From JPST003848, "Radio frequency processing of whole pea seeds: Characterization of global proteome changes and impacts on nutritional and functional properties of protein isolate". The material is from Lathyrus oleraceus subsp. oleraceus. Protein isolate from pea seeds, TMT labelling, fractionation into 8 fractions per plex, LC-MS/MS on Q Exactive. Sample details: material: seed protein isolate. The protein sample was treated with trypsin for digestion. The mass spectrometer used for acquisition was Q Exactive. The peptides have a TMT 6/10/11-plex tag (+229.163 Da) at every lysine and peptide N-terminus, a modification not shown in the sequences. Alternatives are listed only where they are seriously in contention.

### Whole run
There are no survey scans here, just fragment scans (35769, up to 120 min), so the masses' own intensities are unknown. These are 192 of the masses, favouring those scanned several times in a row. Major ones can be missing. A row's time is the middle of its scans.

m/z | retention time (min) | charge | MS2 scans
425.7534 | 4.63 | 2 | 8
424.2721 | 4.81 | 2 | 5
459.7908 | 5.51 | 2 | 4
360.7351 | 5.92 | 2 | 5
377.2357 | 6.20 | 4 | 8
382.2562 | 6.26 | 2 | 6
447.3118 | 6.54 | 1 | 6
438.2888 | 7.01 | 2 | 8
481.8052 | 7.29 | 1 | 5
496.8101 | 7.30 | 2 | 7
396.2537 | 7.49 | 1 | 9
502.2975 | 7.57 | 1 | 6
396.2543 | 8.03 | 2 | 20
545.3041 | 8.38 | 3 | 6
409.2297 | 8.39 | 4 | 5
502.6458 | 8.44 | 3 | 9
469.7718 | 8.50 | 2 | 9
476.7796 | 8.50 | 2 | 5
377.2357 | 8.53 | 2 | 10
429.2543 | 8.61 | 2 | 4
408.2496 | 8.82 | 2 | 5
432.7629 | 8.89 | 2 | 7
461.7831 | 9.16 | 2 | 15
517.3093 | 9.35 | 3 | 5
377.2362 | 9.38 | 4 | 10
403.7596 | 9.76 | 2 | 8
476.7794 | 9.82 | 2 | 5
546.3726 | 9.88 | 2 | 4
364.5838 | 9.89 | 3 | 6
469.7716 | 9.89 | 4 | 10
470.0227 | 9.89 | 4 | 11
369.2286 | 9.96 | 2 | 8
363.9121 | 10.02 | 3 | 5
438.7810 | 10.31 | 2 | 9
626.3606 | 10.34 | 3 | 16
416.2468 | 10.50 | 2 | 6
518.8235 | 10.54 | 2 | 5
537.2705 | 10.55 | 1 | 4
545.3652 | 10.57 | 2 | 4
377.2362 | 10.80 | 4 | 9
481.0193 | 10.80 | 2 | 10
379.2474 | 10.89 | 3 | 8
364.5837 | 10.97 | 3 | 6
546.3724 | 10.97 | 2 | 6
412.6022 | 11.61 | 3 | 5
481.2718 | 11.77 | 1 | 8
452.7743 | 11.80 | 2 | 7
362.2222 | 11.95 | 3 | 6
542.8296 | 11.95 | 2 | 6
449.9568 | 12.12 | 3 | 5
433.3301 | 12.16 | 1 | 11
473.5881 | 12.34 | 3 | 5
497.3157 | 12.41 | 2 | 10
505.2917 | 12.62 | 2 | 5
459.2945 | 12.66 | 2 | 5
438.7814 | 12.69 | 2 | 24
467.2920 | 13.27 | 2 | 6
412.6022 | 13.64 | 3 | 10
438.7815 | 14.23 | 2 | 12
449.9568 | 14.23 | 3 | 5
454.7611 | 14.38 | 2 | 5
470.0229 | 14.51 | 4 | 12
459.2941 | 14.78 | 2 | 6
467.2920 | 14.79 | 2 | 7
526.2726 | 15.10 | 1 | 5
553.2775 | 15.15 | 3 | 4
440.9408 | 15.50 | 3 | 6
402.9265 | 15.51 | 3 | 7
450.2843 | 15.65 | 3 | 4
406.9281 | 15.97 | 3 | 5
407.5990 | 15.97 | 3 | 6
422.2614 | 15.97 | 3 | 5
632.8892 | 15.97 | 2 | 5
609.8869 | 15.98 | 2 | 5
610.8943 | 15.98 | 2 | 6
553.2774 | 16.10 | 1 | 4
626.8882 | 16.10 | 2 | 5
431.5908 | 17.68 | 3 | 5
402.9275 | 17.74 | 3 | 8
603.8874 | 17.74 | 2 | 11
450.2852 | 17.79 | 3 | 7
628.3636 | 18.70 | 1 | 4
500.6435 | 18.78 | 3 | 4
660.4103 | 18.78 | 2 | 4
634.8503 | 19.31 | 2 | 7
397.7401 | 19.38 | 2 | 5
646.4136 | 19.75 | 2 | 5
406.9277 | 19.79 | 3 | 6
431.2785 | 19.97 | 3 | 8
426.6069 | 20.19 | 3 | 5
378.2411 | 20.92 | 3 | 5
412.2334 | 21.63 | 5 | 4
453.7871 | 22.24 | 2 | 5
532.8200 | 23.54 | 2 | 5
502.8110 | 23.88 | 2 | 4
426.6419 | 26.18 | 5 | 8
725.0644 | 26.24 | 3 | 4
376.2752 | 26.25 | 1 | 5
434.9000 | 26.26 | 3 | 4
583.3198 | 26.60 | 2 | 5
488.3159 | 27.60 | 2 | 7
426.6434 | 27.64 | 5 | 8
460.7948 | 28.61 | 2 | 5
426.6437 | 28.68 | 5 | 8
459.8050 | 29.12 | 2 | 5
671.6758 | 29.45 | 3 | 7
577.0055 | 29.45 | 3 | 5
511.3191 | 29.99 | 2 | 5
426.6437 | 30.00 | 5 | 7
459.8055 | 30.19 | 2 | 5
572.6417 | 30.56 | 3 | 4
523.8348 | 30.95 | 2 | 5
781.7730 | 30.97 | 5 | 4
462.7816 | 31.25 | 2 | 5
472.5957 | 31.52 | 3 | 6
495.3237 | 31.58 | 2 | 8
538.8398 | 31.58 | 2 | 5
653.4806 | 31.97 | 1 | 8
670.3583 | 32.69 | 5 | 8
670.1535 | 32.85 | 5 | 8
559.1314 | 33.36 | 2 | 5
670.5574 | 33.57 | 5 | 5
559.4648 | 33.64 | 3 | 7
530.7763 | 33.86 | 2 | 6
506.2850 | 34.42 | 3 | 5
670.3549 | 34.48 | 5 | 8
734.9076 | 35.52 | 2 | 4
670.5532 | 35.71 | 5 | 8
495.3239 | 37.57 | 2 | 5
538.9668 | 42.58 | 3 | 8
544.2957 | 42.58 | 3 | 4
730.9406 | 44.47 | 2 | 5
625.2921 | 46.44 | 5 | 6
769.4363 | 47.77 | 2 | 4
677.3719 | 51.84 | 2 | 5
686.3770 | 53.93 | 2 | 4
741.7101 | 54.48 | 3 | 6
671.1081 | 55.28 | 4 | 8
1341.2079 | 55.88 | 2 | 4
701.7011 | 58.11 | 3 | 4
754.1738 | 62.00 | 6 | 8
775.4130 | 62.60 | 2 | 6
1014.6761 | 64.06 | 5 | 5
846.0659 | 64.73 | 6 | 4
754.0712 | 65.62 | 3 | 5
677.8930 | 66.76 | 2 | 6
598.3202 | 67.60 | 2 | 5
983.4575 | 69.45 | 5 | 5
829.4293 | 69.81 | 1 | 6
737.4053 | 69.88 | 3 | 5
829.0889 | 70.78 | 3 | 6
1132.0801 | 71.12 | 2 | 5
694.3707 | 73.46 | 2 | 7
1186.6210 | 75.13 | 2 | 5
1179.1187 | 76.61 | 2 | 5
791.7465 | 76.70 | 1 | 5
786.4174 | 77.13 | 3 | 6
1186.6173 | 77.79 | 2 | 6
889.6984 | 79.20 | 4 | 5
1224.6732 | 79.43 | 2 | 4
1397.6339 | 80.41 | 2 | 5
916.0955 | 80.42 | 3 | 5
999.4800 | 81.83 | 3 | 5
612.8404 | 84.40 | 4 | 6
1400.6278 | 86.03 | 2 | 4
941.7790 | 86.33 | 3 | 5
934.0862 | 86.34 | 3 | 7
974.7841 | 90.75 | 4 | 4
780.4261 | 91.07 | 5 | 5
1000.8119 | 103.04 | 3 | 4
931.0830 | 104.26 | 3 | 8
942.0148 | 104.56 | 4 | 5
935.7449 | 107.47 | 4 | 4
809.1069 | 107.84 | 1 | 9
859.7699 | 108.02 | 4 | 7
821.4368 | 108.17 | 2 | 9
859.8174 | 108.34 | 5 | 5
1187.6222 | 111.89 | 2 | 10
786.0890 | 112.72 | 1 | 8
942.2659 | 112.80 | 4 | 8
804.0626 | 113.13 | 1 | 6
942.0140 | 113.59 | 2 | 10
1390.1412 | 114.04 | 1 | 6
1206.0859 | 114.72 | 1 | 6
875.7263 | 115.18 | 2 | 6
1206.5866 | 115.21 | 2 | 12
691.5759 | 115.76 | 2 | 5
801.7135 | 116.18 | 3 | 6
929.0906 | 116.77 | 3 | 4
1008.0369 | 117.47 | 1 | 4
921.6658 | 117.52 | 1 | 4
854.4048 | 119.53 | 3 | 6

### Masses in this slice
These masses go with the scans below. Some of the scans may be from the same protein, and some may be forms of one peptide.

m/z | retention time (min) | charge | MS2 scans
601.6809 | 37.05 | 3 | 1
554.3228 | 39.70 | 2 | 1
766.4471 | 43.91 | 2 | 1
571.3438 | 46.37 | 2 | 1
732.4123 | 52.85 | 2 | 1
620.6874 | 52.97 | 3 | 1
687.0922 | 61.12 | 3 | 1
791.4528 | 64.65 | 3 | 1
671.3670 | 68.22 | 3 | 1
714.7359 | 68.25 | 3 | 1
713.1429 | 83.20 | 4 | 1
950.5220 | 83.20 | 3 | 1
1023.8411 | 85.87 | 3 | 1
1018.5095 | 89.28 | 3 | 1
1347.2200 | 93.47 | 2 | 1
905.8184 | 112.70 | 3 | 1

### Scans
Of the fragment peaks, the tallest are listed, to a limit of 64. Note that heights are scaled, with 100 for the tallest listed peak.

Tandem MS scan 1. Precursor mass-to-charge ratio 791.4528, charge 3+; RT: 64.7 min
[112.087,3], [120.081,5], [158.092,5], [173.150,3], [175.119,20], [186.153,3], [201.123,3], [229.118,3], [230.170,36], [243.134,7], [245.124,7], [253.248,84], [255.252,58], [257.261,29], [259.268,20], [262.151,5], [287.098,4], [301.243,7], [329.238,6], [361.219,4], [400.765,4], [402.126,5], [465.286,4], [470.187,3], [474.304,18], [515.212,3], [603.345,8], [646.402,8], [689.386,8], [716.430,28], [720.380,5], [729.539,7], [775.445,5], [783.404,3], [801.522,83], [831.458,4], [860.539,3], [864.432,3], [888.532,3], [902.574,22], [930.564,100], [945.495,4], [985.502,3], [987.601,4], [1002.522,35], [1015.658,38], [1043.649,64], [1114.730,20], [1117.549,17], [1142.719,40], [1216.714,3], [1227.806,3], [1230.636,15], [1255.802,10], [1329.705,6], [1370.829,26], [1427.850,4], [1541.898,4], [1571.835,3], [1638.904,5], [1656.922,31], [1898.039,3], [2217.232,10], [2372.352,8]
Likeliest peptide: VKDELVLDGNDIELVSR
P(correct): 99%
From: 60S ribosomal protein L9 (KIW84_021939, A0A9D4Y9Y6)
Peaks accounted for:
imm. R-NH3	112.09
y1-NH3	158.09
y1	175.12
internal LD-CO	201.12
internal LD	229.12
tag ion	230.17
internal EL	243.13
y2-NH3	245.12
y2	262.15
internal DGN	287.10
a1	301.24
b1	329.24
y3	361.22
internal DGND	402.13
y4	474.30
y5	603.35
y6	716.43
b3	801.52
y7	831.46
a4	902.57
b4	930.56
y8	945.50
y9-NH3	985.50
y9	1002.52
a5	1015.66
b5	1043.65
a6	1114.73
y10	1117.55
b6	1142.72
a7	1227.81
y11	1230.64
b7	1255.80
y12	1329.71
b8	1370.83
b9	1427.85
b10	1541.90
y14	1571.84
b11-H2O	1638.90
b11	1656.92
parent	2372.35

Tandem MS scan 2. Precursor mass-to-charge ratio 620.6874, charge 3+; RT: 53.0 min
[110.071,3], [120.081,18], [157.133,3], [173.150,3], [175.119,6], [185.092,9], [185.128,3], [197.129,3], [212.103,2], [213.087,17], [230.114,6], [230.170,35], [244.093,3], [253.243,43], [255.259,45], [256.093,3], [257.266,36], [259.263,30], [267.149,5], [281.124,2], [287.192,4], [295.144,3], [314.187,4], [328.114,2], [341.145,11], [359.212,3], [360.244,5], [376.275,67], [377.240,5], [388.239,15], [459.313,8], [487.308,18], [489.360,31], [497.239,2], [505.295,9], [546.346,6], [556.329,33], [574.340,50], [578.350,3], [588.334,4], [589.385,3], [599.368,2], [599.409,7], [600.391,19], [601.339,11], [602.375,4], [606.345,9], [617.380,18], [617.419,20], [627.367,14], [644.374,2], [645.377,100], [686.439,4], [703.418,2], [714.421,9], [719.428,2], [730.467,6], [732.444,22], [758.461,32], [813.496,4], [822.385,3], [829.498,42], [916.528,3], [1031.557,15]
Likeliest peptide: GTVSALASDPDQLK
P(correct): 99%
From: L-ascorbate peroxidase (KIW84_052616, A0A9D4WQH1)
Peaks accounted for:
internal AL-CO	157.13
internal DP-CO	185.09
internal AL	185.13
internal DP	213.09
tag ion	230.17
internal DQ	244.09
b1	287.19
internal DPD	328.11
internal PDQ	341.15
a2	360.24
y1	376.28
b2	388.24
a3	459.31
b3	487.31
y2	489.36
a4	546.35
b4-H2O	556.33
b4	574.34
y3-H2O	599.41
y3-NH3	600.39
a5	617.38
y3	617.42
b5-H2O	627.37
b5	645.38
a6	730.47
y4	732.44
b6	758.46
b7	829.50
b8	916.53
b9	1031.56

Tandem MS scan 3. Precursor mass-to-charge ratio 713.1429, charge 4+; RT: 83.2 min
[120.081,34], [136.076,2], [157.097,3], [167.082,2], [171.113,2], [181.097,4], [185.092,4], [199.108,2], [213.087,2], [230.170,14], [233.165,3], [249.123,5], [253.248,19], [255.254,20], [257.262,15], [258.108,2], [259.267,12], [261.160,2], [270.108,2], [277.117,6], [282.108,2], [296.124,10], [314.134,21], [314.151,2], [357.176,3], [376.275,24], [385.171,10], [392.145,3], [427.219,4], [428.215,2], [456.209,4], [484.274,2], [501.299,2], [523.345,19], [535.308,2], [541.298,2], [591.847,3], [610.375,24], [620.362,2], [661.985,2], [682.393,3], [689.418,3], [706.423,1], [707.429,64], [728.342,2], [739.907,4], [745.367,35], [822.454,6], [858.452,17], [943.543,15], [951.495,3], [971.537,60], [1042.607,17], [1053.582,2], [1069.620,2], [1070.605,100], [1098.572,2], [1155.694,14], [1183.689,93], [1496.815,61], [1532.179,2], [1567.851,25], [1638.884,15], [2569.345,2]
Likeliest peptide: RDEDLLVLPTDAALFEDPSFK
P(correct): 99%
From: L-ascorbate peroxidase (KIW84_052616, A0A9D4WQH1)
Peaks accounted for:
imm. F	120.08
internal PS-CO	157.10
internal PS-H2O	167.08
internal PT-CO	171.11
internal PT-H2O	181.10
internal PS	185.09
internal PT	199.11
internal DP	213.09
tag ion	230.17
internal LF-CO	233.17
internal FE-CO	249.12
internal DAA	258.11
internal LF	261.16
internal FE	277.12
internal PTD-H2O	296.12
internal PTD	314.13
y1	376.28
internal PTDA	385.17
internal FED	392.15
internal LPTD	427.22
internal PTDAA	456.21
b2-NH3	484.27
b2	501.30
y2	523.35
y3	610.38
b10-H2O(2+)	682.39
y4-H2O	689.42
y4	707.43
b4-NH3	728.34
b11-H2O(2+)	739.91
b4	745.37
y5	822.45
b5	858.45
a6	943.54
y6	951.50
b6	971.54
a7	1042.61
b7-NH3	1053.58
b7	1070.61
y7	1098.57
a8	1155.69
b8	1183.69
b11	1496.82
b12	1567.85
b13	1638.88

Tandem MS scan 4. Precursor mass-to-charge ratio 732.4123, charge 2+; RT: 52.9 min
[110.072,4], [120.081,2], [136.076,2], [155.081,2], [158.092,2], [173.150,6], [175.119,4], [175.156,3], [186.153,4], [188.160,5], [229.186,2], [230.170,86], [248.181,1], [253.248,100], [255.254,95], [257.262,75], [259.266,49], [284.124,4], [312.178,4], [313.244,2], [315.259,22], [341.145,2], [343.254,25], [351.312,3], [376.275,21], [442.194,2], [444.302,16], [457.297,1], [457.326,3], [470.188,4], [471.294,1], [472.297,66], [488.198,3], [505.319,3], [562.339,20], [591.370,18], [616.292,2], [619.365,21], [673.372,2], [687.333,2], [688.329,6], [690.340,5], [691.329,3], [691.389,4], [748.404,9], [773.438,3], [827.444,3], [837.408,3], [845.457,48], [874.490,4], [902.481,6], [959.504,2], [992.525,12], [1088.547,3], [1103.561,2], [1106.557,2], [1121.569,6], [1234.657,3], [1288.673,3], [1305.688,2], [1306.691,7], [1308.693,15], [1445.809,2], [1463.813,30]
Likeliest peptide: LEFPGEGEK
P(correct): 99%
From: Uncharacterized protein (KIW84_058437, A0A9D4X7D9)
Peaks accounted for:
imm. F	120.08
tag ion	230.17
internal PGE	284.12
a1	315.26
internal PGEG	341.15
b1	343.25
y1	376.28
a2	444.30
internal PGEGE	470.19
b2	472.30
y2	505.32
y3	562.34
a3	591.37
b3	619.37
y4-H2O	673.37
y4	691.39
y5	748.40
b5	773.44
y6-H2O	827.44
y6	845.46
a6	874.49
b6	902.48
b7	959.50
y7	992.53
b8	1088.55
y8-H2O	1103.56
y8	1121.57
parent	1463.81

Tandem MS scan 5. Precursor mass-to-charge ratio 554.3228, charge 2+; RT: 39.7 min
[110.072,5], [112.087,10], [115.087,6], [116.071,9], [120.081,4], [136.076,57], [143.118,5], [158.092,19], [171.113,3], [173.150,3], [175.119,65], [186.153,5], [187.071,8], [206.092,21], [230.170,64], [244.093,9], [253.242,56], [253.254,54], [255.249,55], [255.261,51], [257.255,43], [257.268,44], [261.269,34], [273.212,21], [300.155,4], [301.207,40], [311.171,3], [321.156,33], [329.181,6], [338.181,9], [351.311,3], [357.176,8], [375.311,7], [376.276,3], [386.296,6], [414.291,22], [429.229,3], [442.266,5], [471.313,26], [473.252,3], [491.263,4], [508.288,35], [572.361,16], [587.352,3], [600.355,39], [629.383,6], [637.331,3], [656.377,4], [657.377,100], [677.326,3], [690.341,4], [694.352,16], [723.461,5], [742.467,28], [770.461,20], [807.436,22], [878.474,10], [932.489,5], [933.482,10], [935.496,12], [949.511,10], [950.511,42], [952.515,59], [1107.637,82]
Likeliest peptide: ALGEGIYR
P(correct): 99%
From: Uncharacterized protein (KIW84_058437, A0A9D4X7D9)
Peaks accounted for:
imm. R-NH3	112.09
imm. Y	136.08
y1-NH3	158.09
y1	175.12
tag ion	230.17
internal GEG	244.09
a1	273.21
internal LGE	300.16
b1	301.21
y2-NH3	321.16
y2	338.18
internal LGEG	357.18
a2	386.30
b2	414.29
b3	471.31
y4-NH3	491.26
y4	508.29
a4	572.36
b4	600.36
a5	629.38
y5	637.33
b5	657.38
y6-NH3	677.33
y6	694.35
a6	742.47
b6	770.46
y7	807.44
parent	1107.64

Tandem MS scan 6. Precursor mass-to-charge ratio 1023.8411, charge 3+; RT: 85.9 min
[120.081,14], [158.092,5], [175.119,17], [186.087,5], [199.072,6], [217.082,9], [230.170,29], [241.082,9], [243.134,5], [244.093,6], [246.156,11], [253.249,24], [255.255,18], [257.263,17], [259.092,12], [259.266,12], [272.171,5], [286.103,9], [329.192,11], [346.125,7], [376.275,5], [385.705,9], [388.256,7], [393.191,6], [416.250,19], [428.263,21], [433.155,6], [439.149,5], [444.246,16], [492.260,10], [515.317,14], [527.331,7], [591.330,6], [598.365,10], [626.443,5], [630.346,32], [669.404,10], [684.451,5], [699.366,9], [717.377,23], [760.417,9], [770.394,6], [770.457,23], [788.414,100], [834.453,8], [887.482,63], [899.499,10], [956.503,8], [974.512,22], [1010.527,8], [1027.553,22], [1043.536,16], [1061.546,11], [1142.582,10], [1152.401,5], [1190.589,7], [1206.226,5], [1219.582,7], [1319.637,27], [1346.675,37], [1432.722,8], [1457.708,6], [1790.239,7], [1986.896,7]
Likeliest peptide: WVDSAVSSEELVQGFDQETAAVVM[Oxidation]AR
P(correct): 99%
From: Protein transport protein SEC23 (KIW84_052933, A0A9D4WRD7)
Peaks accounted for:
imm. F	120.08
y1-NH3	158.09
y1	175.12
internal QG	186.09
internal SE-H2O	199.07
internal SE	217.08
tag ion	230.17
internal EE-H2O	241.08
internal EL	243.13
internal DQ	244.09
y2	246.16
internal EE	259.09
y3-CH4SO	329.19
internal SEE	346.13
a1	388.26
y3	393.19
b1	416.25
y4-CH4SO	428.26
internal SSEE	433.16
y4	492.26
b2	515.32
y5-CH4SO	527.33
y5	591.33
y6-CH4SO	598.37
b3	630.35
y7-CH4SO	669.40
b4-H2O	699.37
b4	717.38
a5	760.42
y8-CH4SO	770.46
b5	788.41
y8	834.45
b6	887.48
y9-CH4SO	899.50
b7-H2O	956.50
b7	974.51
y10-CH4SO	1027.55
b8-H2O	1043.54
b8	1061.55
y11-CH4SO	1142.58
b9	1190.59
b10	1319.64
y13-CH4SO	1346.68
b11	1432.72

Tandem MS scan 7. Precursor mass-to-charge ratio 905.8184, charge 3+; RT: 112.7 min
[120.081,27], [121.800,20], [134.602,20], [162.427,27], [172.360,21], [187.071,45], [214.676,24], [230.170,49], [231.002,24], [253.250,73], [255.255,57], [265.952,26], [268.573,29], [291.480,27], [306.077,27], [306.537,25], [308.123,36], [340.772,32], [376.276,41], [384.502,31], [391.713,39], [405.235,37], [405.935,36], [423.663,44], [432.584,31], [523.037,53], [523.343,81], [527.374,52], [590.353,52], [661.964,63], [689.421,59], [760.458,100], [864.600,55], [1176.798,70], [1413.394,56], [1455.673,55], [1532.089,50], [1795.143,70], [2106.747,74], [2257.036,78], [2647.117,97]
Likeliest peptide: none found

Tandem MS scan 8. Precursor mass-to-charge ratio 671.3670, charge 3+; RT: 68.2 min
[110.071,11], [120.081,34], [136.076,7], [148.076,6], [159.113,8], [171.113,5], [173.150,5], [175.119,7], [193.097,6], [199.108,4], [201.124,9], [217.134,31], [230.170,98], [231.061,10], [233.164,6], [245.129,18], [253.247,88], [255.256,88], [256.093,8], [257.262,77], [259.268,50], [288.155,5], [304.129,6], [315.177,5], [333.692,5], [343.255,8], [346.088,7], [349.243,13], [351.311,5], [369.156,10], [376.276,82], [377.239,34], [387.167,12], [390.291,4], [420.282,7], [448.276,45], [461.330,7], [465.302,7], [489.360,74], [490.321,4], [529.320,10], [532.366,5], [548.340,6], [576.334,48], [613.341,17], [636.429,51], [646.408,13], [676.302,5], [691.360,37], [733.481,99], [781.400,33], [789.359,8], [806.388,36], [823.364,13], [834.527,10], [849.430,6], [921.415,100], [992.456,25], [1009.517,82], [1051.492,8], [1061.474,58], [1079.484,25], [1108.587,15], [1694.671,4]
Likeliest peptide: FAQDDDASVTPFLK
P(correct): 99%
From: Uncharacterized protein (KIW84_058437, A0A9D4X7D9)
Peaks accounted for:
imm. F	120.08
internal TP-CO	171.11
internal TP	199.11
internal VT	201.12
internal PF-CO	217.13
tag ion	230.17
internal DD	231.06
internal PF	245.13
internal SVT	288.16
internal DDD	346.09
a1	349.24
y1	376.28
b1	377.24
a2	420.28
b2	448.28
y2	489.36
a3	548.34
b3	576.33
y3	636.43
b4	691.36
y4	733.48
b5-NH3	789.36
b5	806.39
y5	834.53
b6	921.42
b7	992.46
a8	1051.49
b8-H2O	1061.47
b8	1079.48

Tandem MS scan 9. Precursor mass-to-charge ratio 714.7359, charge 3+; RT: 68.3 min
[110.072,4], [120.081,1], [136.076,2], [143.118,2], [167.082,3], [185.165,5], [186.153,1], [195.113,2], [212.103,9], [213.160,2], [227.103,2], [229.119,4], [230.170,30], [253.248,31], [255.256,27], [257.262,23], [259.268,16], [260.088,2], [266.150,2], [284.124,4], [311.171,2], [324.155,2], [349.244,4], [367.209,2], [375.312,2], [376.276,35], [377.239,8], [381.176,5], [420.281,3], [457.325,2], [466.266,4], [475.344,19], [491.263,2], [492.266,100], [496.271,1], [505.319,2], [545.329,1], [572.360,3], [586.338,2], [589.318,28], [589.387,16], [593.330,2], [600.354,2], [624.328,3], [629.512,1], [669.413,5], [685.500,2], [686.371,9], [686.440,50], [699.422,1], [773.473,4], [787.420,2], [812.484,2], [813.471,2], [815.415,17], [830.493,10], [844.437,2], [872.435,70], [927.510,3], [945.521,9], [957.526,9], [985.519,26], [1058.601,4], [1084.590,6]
Likeliest peptide: FDPPEGIVIDGSPNVK
P(correct): 99%
From: L-ascorbate peroxidase (KIW84_052616, A0A9D4WQH1)
Peaks accounted for:
imm. F	120.08
internal IV-CO	185.17
internal PP	195.11
internal PN	212.10
internal IV	213.16
internal PE	227.10
internal ID	229.12
tag ion	230.17
internal DGS	260.09
internal PEG	284.12
internal PNV	311.17
internal PPE	324.16
a1	349.24
y1	376.28
b1	377.24
internal PPEG	381.18
y2	475.34
b2	492.27
y3-NH3	572.36
b3	589.32
y3	589.39
internal PPEGIV	593.33
y4-NH3	669.41
b4	686.37
y4	686.44
y5	773.47
a5	787.42
y6-H2O	812.48
y6-NH3	813.47
b5	815.42
y6	830.49
a6	844.44
b6	872.44
y7-H2O	927.51
y7	945.52
a7	957.53
b7	985.52
y8	1058.60
b8	1084.59

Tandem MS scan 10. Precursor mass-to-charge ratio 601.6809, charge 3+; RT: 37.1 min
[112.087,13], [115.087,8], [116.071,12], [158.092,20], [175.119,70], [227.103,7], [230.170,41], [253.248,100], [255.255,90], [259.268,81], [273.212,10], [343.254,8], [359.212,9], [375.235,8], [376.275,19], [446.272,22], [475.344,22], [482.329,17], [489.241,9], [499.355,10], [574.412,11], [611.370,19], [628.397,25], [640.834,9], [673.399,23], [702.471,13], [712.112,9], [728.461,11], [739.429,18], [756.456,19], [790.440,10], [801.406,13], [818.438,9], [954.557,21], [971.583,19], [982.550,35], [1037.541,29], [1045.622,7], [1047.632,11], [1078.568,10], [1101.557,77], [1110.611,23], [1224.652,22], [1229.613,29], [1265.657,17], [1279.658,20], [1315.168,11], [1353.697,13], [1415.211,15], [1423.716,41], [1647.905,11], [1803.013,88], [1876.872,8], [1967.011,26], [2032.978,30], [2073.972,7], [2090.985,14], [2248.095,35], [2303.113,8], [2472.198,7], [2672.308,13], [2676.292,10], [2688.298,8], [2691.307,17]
Likeliest peptide: DRGPYPADQVVK
P(correct): 90%
From: DUF3700 domain-containing protein (KIW84_056873, A0A9D4X0M3)
Peaks accounted for:
imm. R-NH3	112.09
tag ion	230.17
y1	376.28
y2	475.34
y3	574.41
y4	702.47
a5	790.44
b5-NH3	801.41
b5	818.44
b8	1101.56
b9	1229.61
parent	1803.01

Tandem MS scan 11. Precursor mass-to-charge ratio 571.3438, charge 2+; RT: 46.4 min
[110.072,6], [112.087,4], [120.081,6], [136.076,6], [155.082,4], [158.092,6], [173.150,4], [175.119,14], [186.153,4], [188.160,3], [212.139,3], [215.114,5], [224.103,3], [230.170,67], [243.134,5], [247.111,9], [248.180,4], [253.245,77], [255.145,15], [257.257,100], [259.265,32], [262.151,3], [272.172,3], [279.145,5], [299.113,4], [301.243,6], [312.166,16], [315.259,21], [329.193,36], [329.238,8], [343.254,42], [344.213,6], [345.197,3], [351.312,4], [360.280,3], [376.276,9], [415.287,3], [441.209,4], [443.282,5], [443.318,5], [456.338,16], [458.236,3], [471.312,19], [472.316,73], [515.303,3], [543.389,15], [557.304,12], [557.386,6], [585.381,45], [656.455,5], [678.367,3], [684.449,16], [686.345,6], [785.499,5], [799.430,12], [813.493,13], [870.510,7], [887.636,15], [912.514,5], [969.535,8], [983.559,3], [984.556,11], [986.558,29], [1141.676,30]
Likeliest peptide: LIEVEGPR
P(correct): 99%
From: 60S ribosomal protein L9 (KIW84_021939, A0A9D4Y9Y6)
Peaks accounted for:
imm. R-NH3	112.09
y1-NH3	158.09
y1	175.12
tag ion	230.17
y2-NH3	255.15
y2	272.17
y3-NH3	312.17
a1	315.26
y3	329.19
b1	343.25
y4-NH3	441.21
b2	456.34
y4	458.24
y5	557.30
a3	557.39
b3	585.38
a4	656.46
b4	684.45
y6	686.35
a5	785.50
y7	799.43
b5	813.49
b6	870.51
parent	1141.68

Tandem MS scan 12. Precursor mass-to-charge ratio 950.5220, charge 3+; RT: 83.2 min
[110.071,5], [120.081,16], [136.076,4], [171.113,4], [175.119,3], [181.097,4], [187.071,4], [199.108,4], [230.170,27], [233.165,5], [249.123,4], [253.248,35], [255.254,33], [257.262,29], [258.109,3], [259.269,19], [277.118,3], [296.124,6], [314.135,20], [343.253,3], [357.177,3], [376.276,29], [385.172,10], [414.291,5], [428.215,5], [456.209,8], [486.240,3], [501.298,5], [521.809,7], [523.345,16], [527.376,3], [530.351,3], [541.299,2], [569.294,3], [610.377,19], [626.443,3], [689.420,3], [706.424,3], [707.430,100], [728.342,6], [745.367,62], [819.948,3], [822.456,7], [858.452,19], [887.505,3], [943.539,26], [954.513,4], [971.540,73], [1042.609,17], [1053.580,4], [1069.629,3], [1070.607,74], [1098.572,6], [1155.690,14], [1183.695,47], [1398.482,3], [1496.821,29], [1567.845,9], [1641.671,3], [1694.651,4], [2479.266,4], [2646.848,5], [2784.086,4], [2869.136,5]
Same neutral mass as scan 3, in a different charge state and at about the same time. Recurring here: scan 3's b11, b12, y1, y2, y3, y4, y5 and y7.
Likeliest peptide: RDEDLLVLPTDAALFEDPSFK
P(correct): 99%
From: L-ascorbate peroxidase (KIW84_052616, A0A9D4WQH1)
Peaks accounted for:
imm. F	120.08
internal PT-CO	171.11
internal PT-H2O	181.10
internal DA	187.07
internal PT	199.11
tag ion	230.17
internal FE-CO	249.12
internal DAA	258.11
internal FE	277.12
internal PTD-H2O	296.12
internal PTD	314.14
y1	376.28
internal PTDA	385.17
internal PTDAA	456.21
b2	501.30
y2	523.35
internal PTDAAL	569.29
y3	610.38
y4-H2O	689.42
y4	707.43
b4-NH3	728.34
b4	745.37
b13(2+)	819.95
y5	822.46
b5	858.45
a6	943.54
b6-NH3	954.51
b6	971.54
a7	1042.61
b7-NH3	1053.58
b7	1070.61
y7	1098.57
a8	1155.69
b8	1183.70
b11	1496.82
b12	1567.85

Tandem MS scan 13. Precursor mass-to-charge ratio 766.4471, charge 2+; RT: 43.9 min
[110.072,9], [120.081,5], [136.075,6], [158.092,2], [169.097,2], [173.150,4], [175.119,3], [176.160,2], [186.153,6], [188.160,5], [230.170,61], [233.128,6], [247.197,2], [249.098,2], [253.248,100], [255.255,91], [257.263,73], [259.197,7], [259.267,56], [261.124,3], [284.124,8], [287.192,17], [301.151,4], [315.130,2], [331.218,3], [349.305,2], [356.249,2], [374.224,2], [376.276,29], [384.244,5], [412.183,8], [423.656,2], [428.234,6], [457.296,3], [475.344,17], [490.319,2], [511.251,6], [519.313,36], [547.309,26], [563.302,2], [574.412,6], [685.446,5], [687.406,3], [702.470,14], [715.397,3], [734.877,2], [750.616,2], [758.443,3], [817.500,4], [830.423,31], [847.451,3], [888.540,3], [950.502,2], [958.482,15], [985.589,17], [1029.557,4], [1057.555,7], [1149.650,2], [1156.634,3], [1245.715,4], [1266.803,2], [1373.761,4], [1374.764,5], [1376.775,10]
Relative to scan 10, the neutral mass is about 271.14 Da lighter. Shared peaks include scan 10's y1, y2, y3 and y4. Moved by the same mass: that scan's b5 to 547.31 (b3 here), b8 to 830.42 (b6 here), b9 to 958.48 (b7 here).
Likeliest peptide: GPYPADQVVK
P(correct): 99%
From: DUF3700 domain-containing protein (KIW84_056873, A0A9D4X0M3)
Peaks accounted for:
imm. Y	136.08
tag ion	230.17
a1	259.20
internal PAD	284.12
b1	287.19
internal ADQ	315.13
a2	356.25
y1	376.28
b2	384.24
internal PADQ	412.18
y2	475.34
internal PADQV	511.25
a3	519.31
b3	547.31
y3	574.41
y4-NH3	685.45
a5	687.41
y4	702.47
b5	715.40
y5	817.50
b6	830.42
y6	888.54
b7	958.48
y7	985.59
a8	1029.56
b8	1057.56
y9	1245.72

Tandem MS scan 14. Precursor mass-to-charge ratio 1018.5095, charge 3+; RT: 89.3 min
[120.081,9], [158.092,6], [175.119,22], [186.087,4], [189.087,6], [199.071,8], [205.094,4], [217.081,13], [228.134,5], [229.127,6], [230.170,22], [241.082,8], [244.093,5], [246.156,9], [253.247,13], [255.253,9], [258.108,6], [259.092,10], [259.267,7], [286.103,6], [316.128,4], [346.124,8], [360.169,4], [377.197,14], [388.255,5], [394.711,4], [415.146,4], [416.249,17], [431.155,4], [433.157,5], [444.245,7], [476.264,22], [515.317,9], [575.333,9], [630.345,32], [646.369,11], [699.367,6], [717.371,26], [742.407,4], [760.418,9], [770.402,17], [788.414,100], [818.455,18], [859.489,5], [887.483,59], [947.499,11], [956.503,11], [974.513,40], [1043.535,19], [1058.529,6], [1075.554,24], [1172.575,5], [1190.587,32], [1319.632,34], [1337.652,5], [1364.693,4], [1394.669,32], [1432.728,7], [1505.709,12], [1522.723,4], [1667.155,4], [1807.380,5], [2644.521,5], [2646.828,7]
Against scan 6, this peptide measures about 15.99 Da lighter. Recurring here: scan 6's b4, b5, b6, b7, b9, b10, y1 and y2. Shifted by that mass: scan 6's y3 to 377.20, y4 to 476.26, y5 to 575.33, y8 to 818.46.
Likeliest peptide: WVDSAVSSEELVQGFDQETAAVVMAR
P(correct): 99%
From: Protein transport protein SEC23 (KIW84_052933, A0A9D4WRD7)
Peaks accounted for:
imm. F	120.08
y1-NH3	158.09
y1	175.12
internal QG	186.09
internal SE-CO	189.09
internal SE-H2O	199.07
internal SE	217.08
internal VQ	228.13
y2-NH3	229.13
tag ion	230.17
internal EE-H2O	241.08
internal DQ	244.09
y2	246.16
internal QE	258.11
internal EE	259.09
internal SEE	346.12
y3-NH3	360.17
y3	377.20
a1	388.26
b1	416.25
internal SSEE	433.16
y4	476.26
b2	515.32
y5	575.33
b3	630.35
y6	646.37
b4-H2O	699.37
b4	717.37
a5	760.42
b5-H2O	770.40
b5	788.41
y8	818.46
a6	859.49
b6	887.48
y9	947.50
b7-H2O	956.50
b7	974.51
b8-H2O	1043.54
y10-NH3	1058.53
y10	1075.55
b9-H2O	1172.58
b9	1190.59
b10	1319.63
y12	1337.65
y13	1394.67
y14-NH3	1505.71
y14	1522.72

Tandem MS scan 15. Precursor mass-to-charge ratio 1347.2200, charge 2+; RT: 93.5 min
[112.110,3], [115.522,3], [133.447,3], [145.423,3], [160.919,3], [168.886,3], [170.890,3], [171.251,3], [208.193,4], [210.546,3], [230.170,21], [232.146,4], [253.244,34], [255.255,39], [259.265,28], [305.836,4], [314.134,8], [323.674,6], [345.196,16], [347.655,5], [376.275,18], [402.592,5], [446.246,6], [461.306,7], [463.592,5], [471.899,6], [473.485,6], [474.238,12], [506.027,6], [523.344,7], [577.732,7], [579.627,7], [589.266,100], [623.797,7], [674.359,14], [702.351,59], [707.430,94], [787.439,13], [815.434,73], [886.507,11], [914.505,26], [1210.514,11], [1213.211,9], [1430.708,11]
Against scan 3, the neutral mass is about 156.12 Da lighter. Recurring here: that scan's y1, y2 and y4. Moved by the same mass: scan 3's b5 to 702.35 (b4 here), b6 to 815.43 (b5 here), b7 to 914.51 (b6 here).
Likeliest peptide: DEDLLVLPTDAALFEDPSFK
P(correct): 90%
From: L-ascorbate peroxidase (KIW84_052616, A0A9D4WQH1)
Peaks accounted for:
tag ion	230.17
internal PTD	314.13
b1	345.20
y1	376.28
a2	446.25
b2	474.24
y2	523.34
b3	589.27
a4	674.36
b4	702.35
y4	707.43
a5	787.44
b5	815.43
a6	886.51
b6	914.51

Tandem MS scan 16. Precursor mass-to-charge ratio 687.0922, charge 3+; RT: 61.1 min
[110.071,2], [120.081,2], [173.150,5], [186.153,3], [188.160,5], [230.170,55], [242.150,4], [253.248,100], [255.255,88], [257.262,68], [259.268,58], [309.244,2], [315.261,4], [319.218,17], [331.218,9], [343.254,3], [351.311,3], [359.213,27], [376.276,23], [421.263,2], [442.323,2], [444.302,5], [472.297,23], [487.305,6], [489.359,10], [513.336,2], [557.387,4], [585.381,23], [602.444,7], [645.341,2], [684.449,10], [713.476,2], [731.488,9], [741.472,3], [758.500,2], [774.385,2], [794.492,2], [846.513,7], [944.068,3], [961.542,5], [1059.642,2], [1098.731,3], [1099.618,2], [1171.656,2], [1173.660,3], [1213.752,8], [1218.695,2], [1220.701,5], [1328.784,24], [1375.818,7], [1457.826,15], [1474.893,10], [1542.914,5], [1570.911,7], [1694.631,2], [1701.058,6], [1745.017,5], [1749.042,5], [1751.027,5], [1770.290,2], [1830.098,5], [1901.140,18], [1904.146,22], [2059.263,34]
Likeliest peptide: ELLVGKDDELLK
P(correct): 99%
From: NAD(P)-binding domain-containing protein (KIW84_034442, A0A9D4Y402)
Peaks accounted for:
tag ion	230.17
a1	331.22
b1	359.21
y1	376.28
a2	444.30
b2	472.30
y2	489.36
a3	557.39
b3	585.38
y3	602.44
internal GKDD	645.34
b4	684.45
y4-H2O	713.48
y4	731.49
b5	741.47
y10(2+)	794.49
y5	846.51
y6	961.54
b6	1098.73
b7	1213.75
b8	1328.78
y8	1375.82
b9	1457.83
y9	1474.89
a10	1542.91
b10	1570.91
y11	1701.06
parent	2059.26

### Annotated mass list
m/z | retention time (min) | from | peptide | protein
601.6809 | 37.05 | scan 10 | DRGPYPADQVVK | DUF3700 domain-containing protein (A0A9D4X0M3)
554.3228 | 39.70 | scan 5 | ALGEGIYR | Uncharacterized protein (A0A9D4X7D9)
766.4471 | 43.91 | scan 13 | GPYPADQVVK | DUF3700 domain-containing protein (A0A9D4X0M3)
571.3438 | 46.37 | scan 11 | LIEVEGPR | 60S ribosomal protein L9 (A0A9D4Y9Y6)
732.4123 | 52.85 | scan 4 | LEFPGEGEK | Uncharacterized protein (A0A9D4X7D9)
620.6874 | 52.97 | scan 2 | GTVSALASDPDQLK | L-ascorbate peroxidase (A0A9D4WQH1)
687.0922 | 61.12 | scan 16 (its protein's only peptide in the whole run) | ELLVGKDDELLK | NAD(P)-binding domain-containing protein (A0A9D4Y402) (rests on one peptide)
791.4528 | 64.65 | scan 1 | VKDELVLDGNDIELVSR | 60S ribosomal protein L9 (A0A9D4Y9Y6)
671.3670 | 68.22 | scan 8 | FAQDDDASVTPFLK | Uncharacterized protein (A0A9D4X7D9)
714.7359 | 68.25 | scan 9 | FDPPEGIVIDGSPNVK | L-ascorbate peroxidase (A0A9D4WQH1)
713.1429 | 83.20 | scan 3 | RDEDLLVLPTDAALFEDPSFK | L-ascorbate peroxidase (A0A9D4WQH1)
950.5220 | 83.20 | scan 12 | RDEDLLVLPTDAALFEDPSFK | L-ascorbate peroxidase (A0A9D4WQH1)
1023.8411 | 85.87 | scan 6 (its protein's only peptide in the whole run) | WVDSAVSSEELVQGFDQETAAVVM[Oxidation]AR | Protein transport protein SEC23 (A0A9D4WRD7) (rests on one peptide)
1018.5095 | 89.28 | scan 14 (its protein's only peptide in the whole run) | WVDSAVSSEELVQGFDQETAAVVMAR | Protein transport protein SEC23 (A0A9D4WRD7) (rests on one peptide)
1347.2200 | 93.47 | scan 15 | DEDLLVLPTDAALFEDPSFK | L-ascorbate peroxidase (A0A9D4WQH1)
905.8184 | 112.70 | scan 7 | unlabelled | -

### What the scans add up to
- Scans 1 and 11: 2 peptides of 60S ribosomal protein L9 (KIW84_021939, A0A9D4Y9Y6). These scans cover residues 24-31 and 142-158 of its 192 residues.
- Scans 2, 3, 9, 12 and 15: 4 peptides of L-ascorbate peroxidase (KIW84_052616, A0A9D4WQH1). These scans cover residues 95-108, 313-333 and 364-379 of its 442 residues.
- Scans 4, 5 and 8: 3 peptides of Uncharacterized protein (KIW84_058437, A0A9D4X7D9). These scans cover residues 132-139, 159-167 and 265-278 of its 282 residues.
- Scans 10 and 13: 2 peptides of DUF3700 domain-containing protein (KIW84_056873, A0A9D4X0M3). These scans cover residues 118-129 of its 254 residues.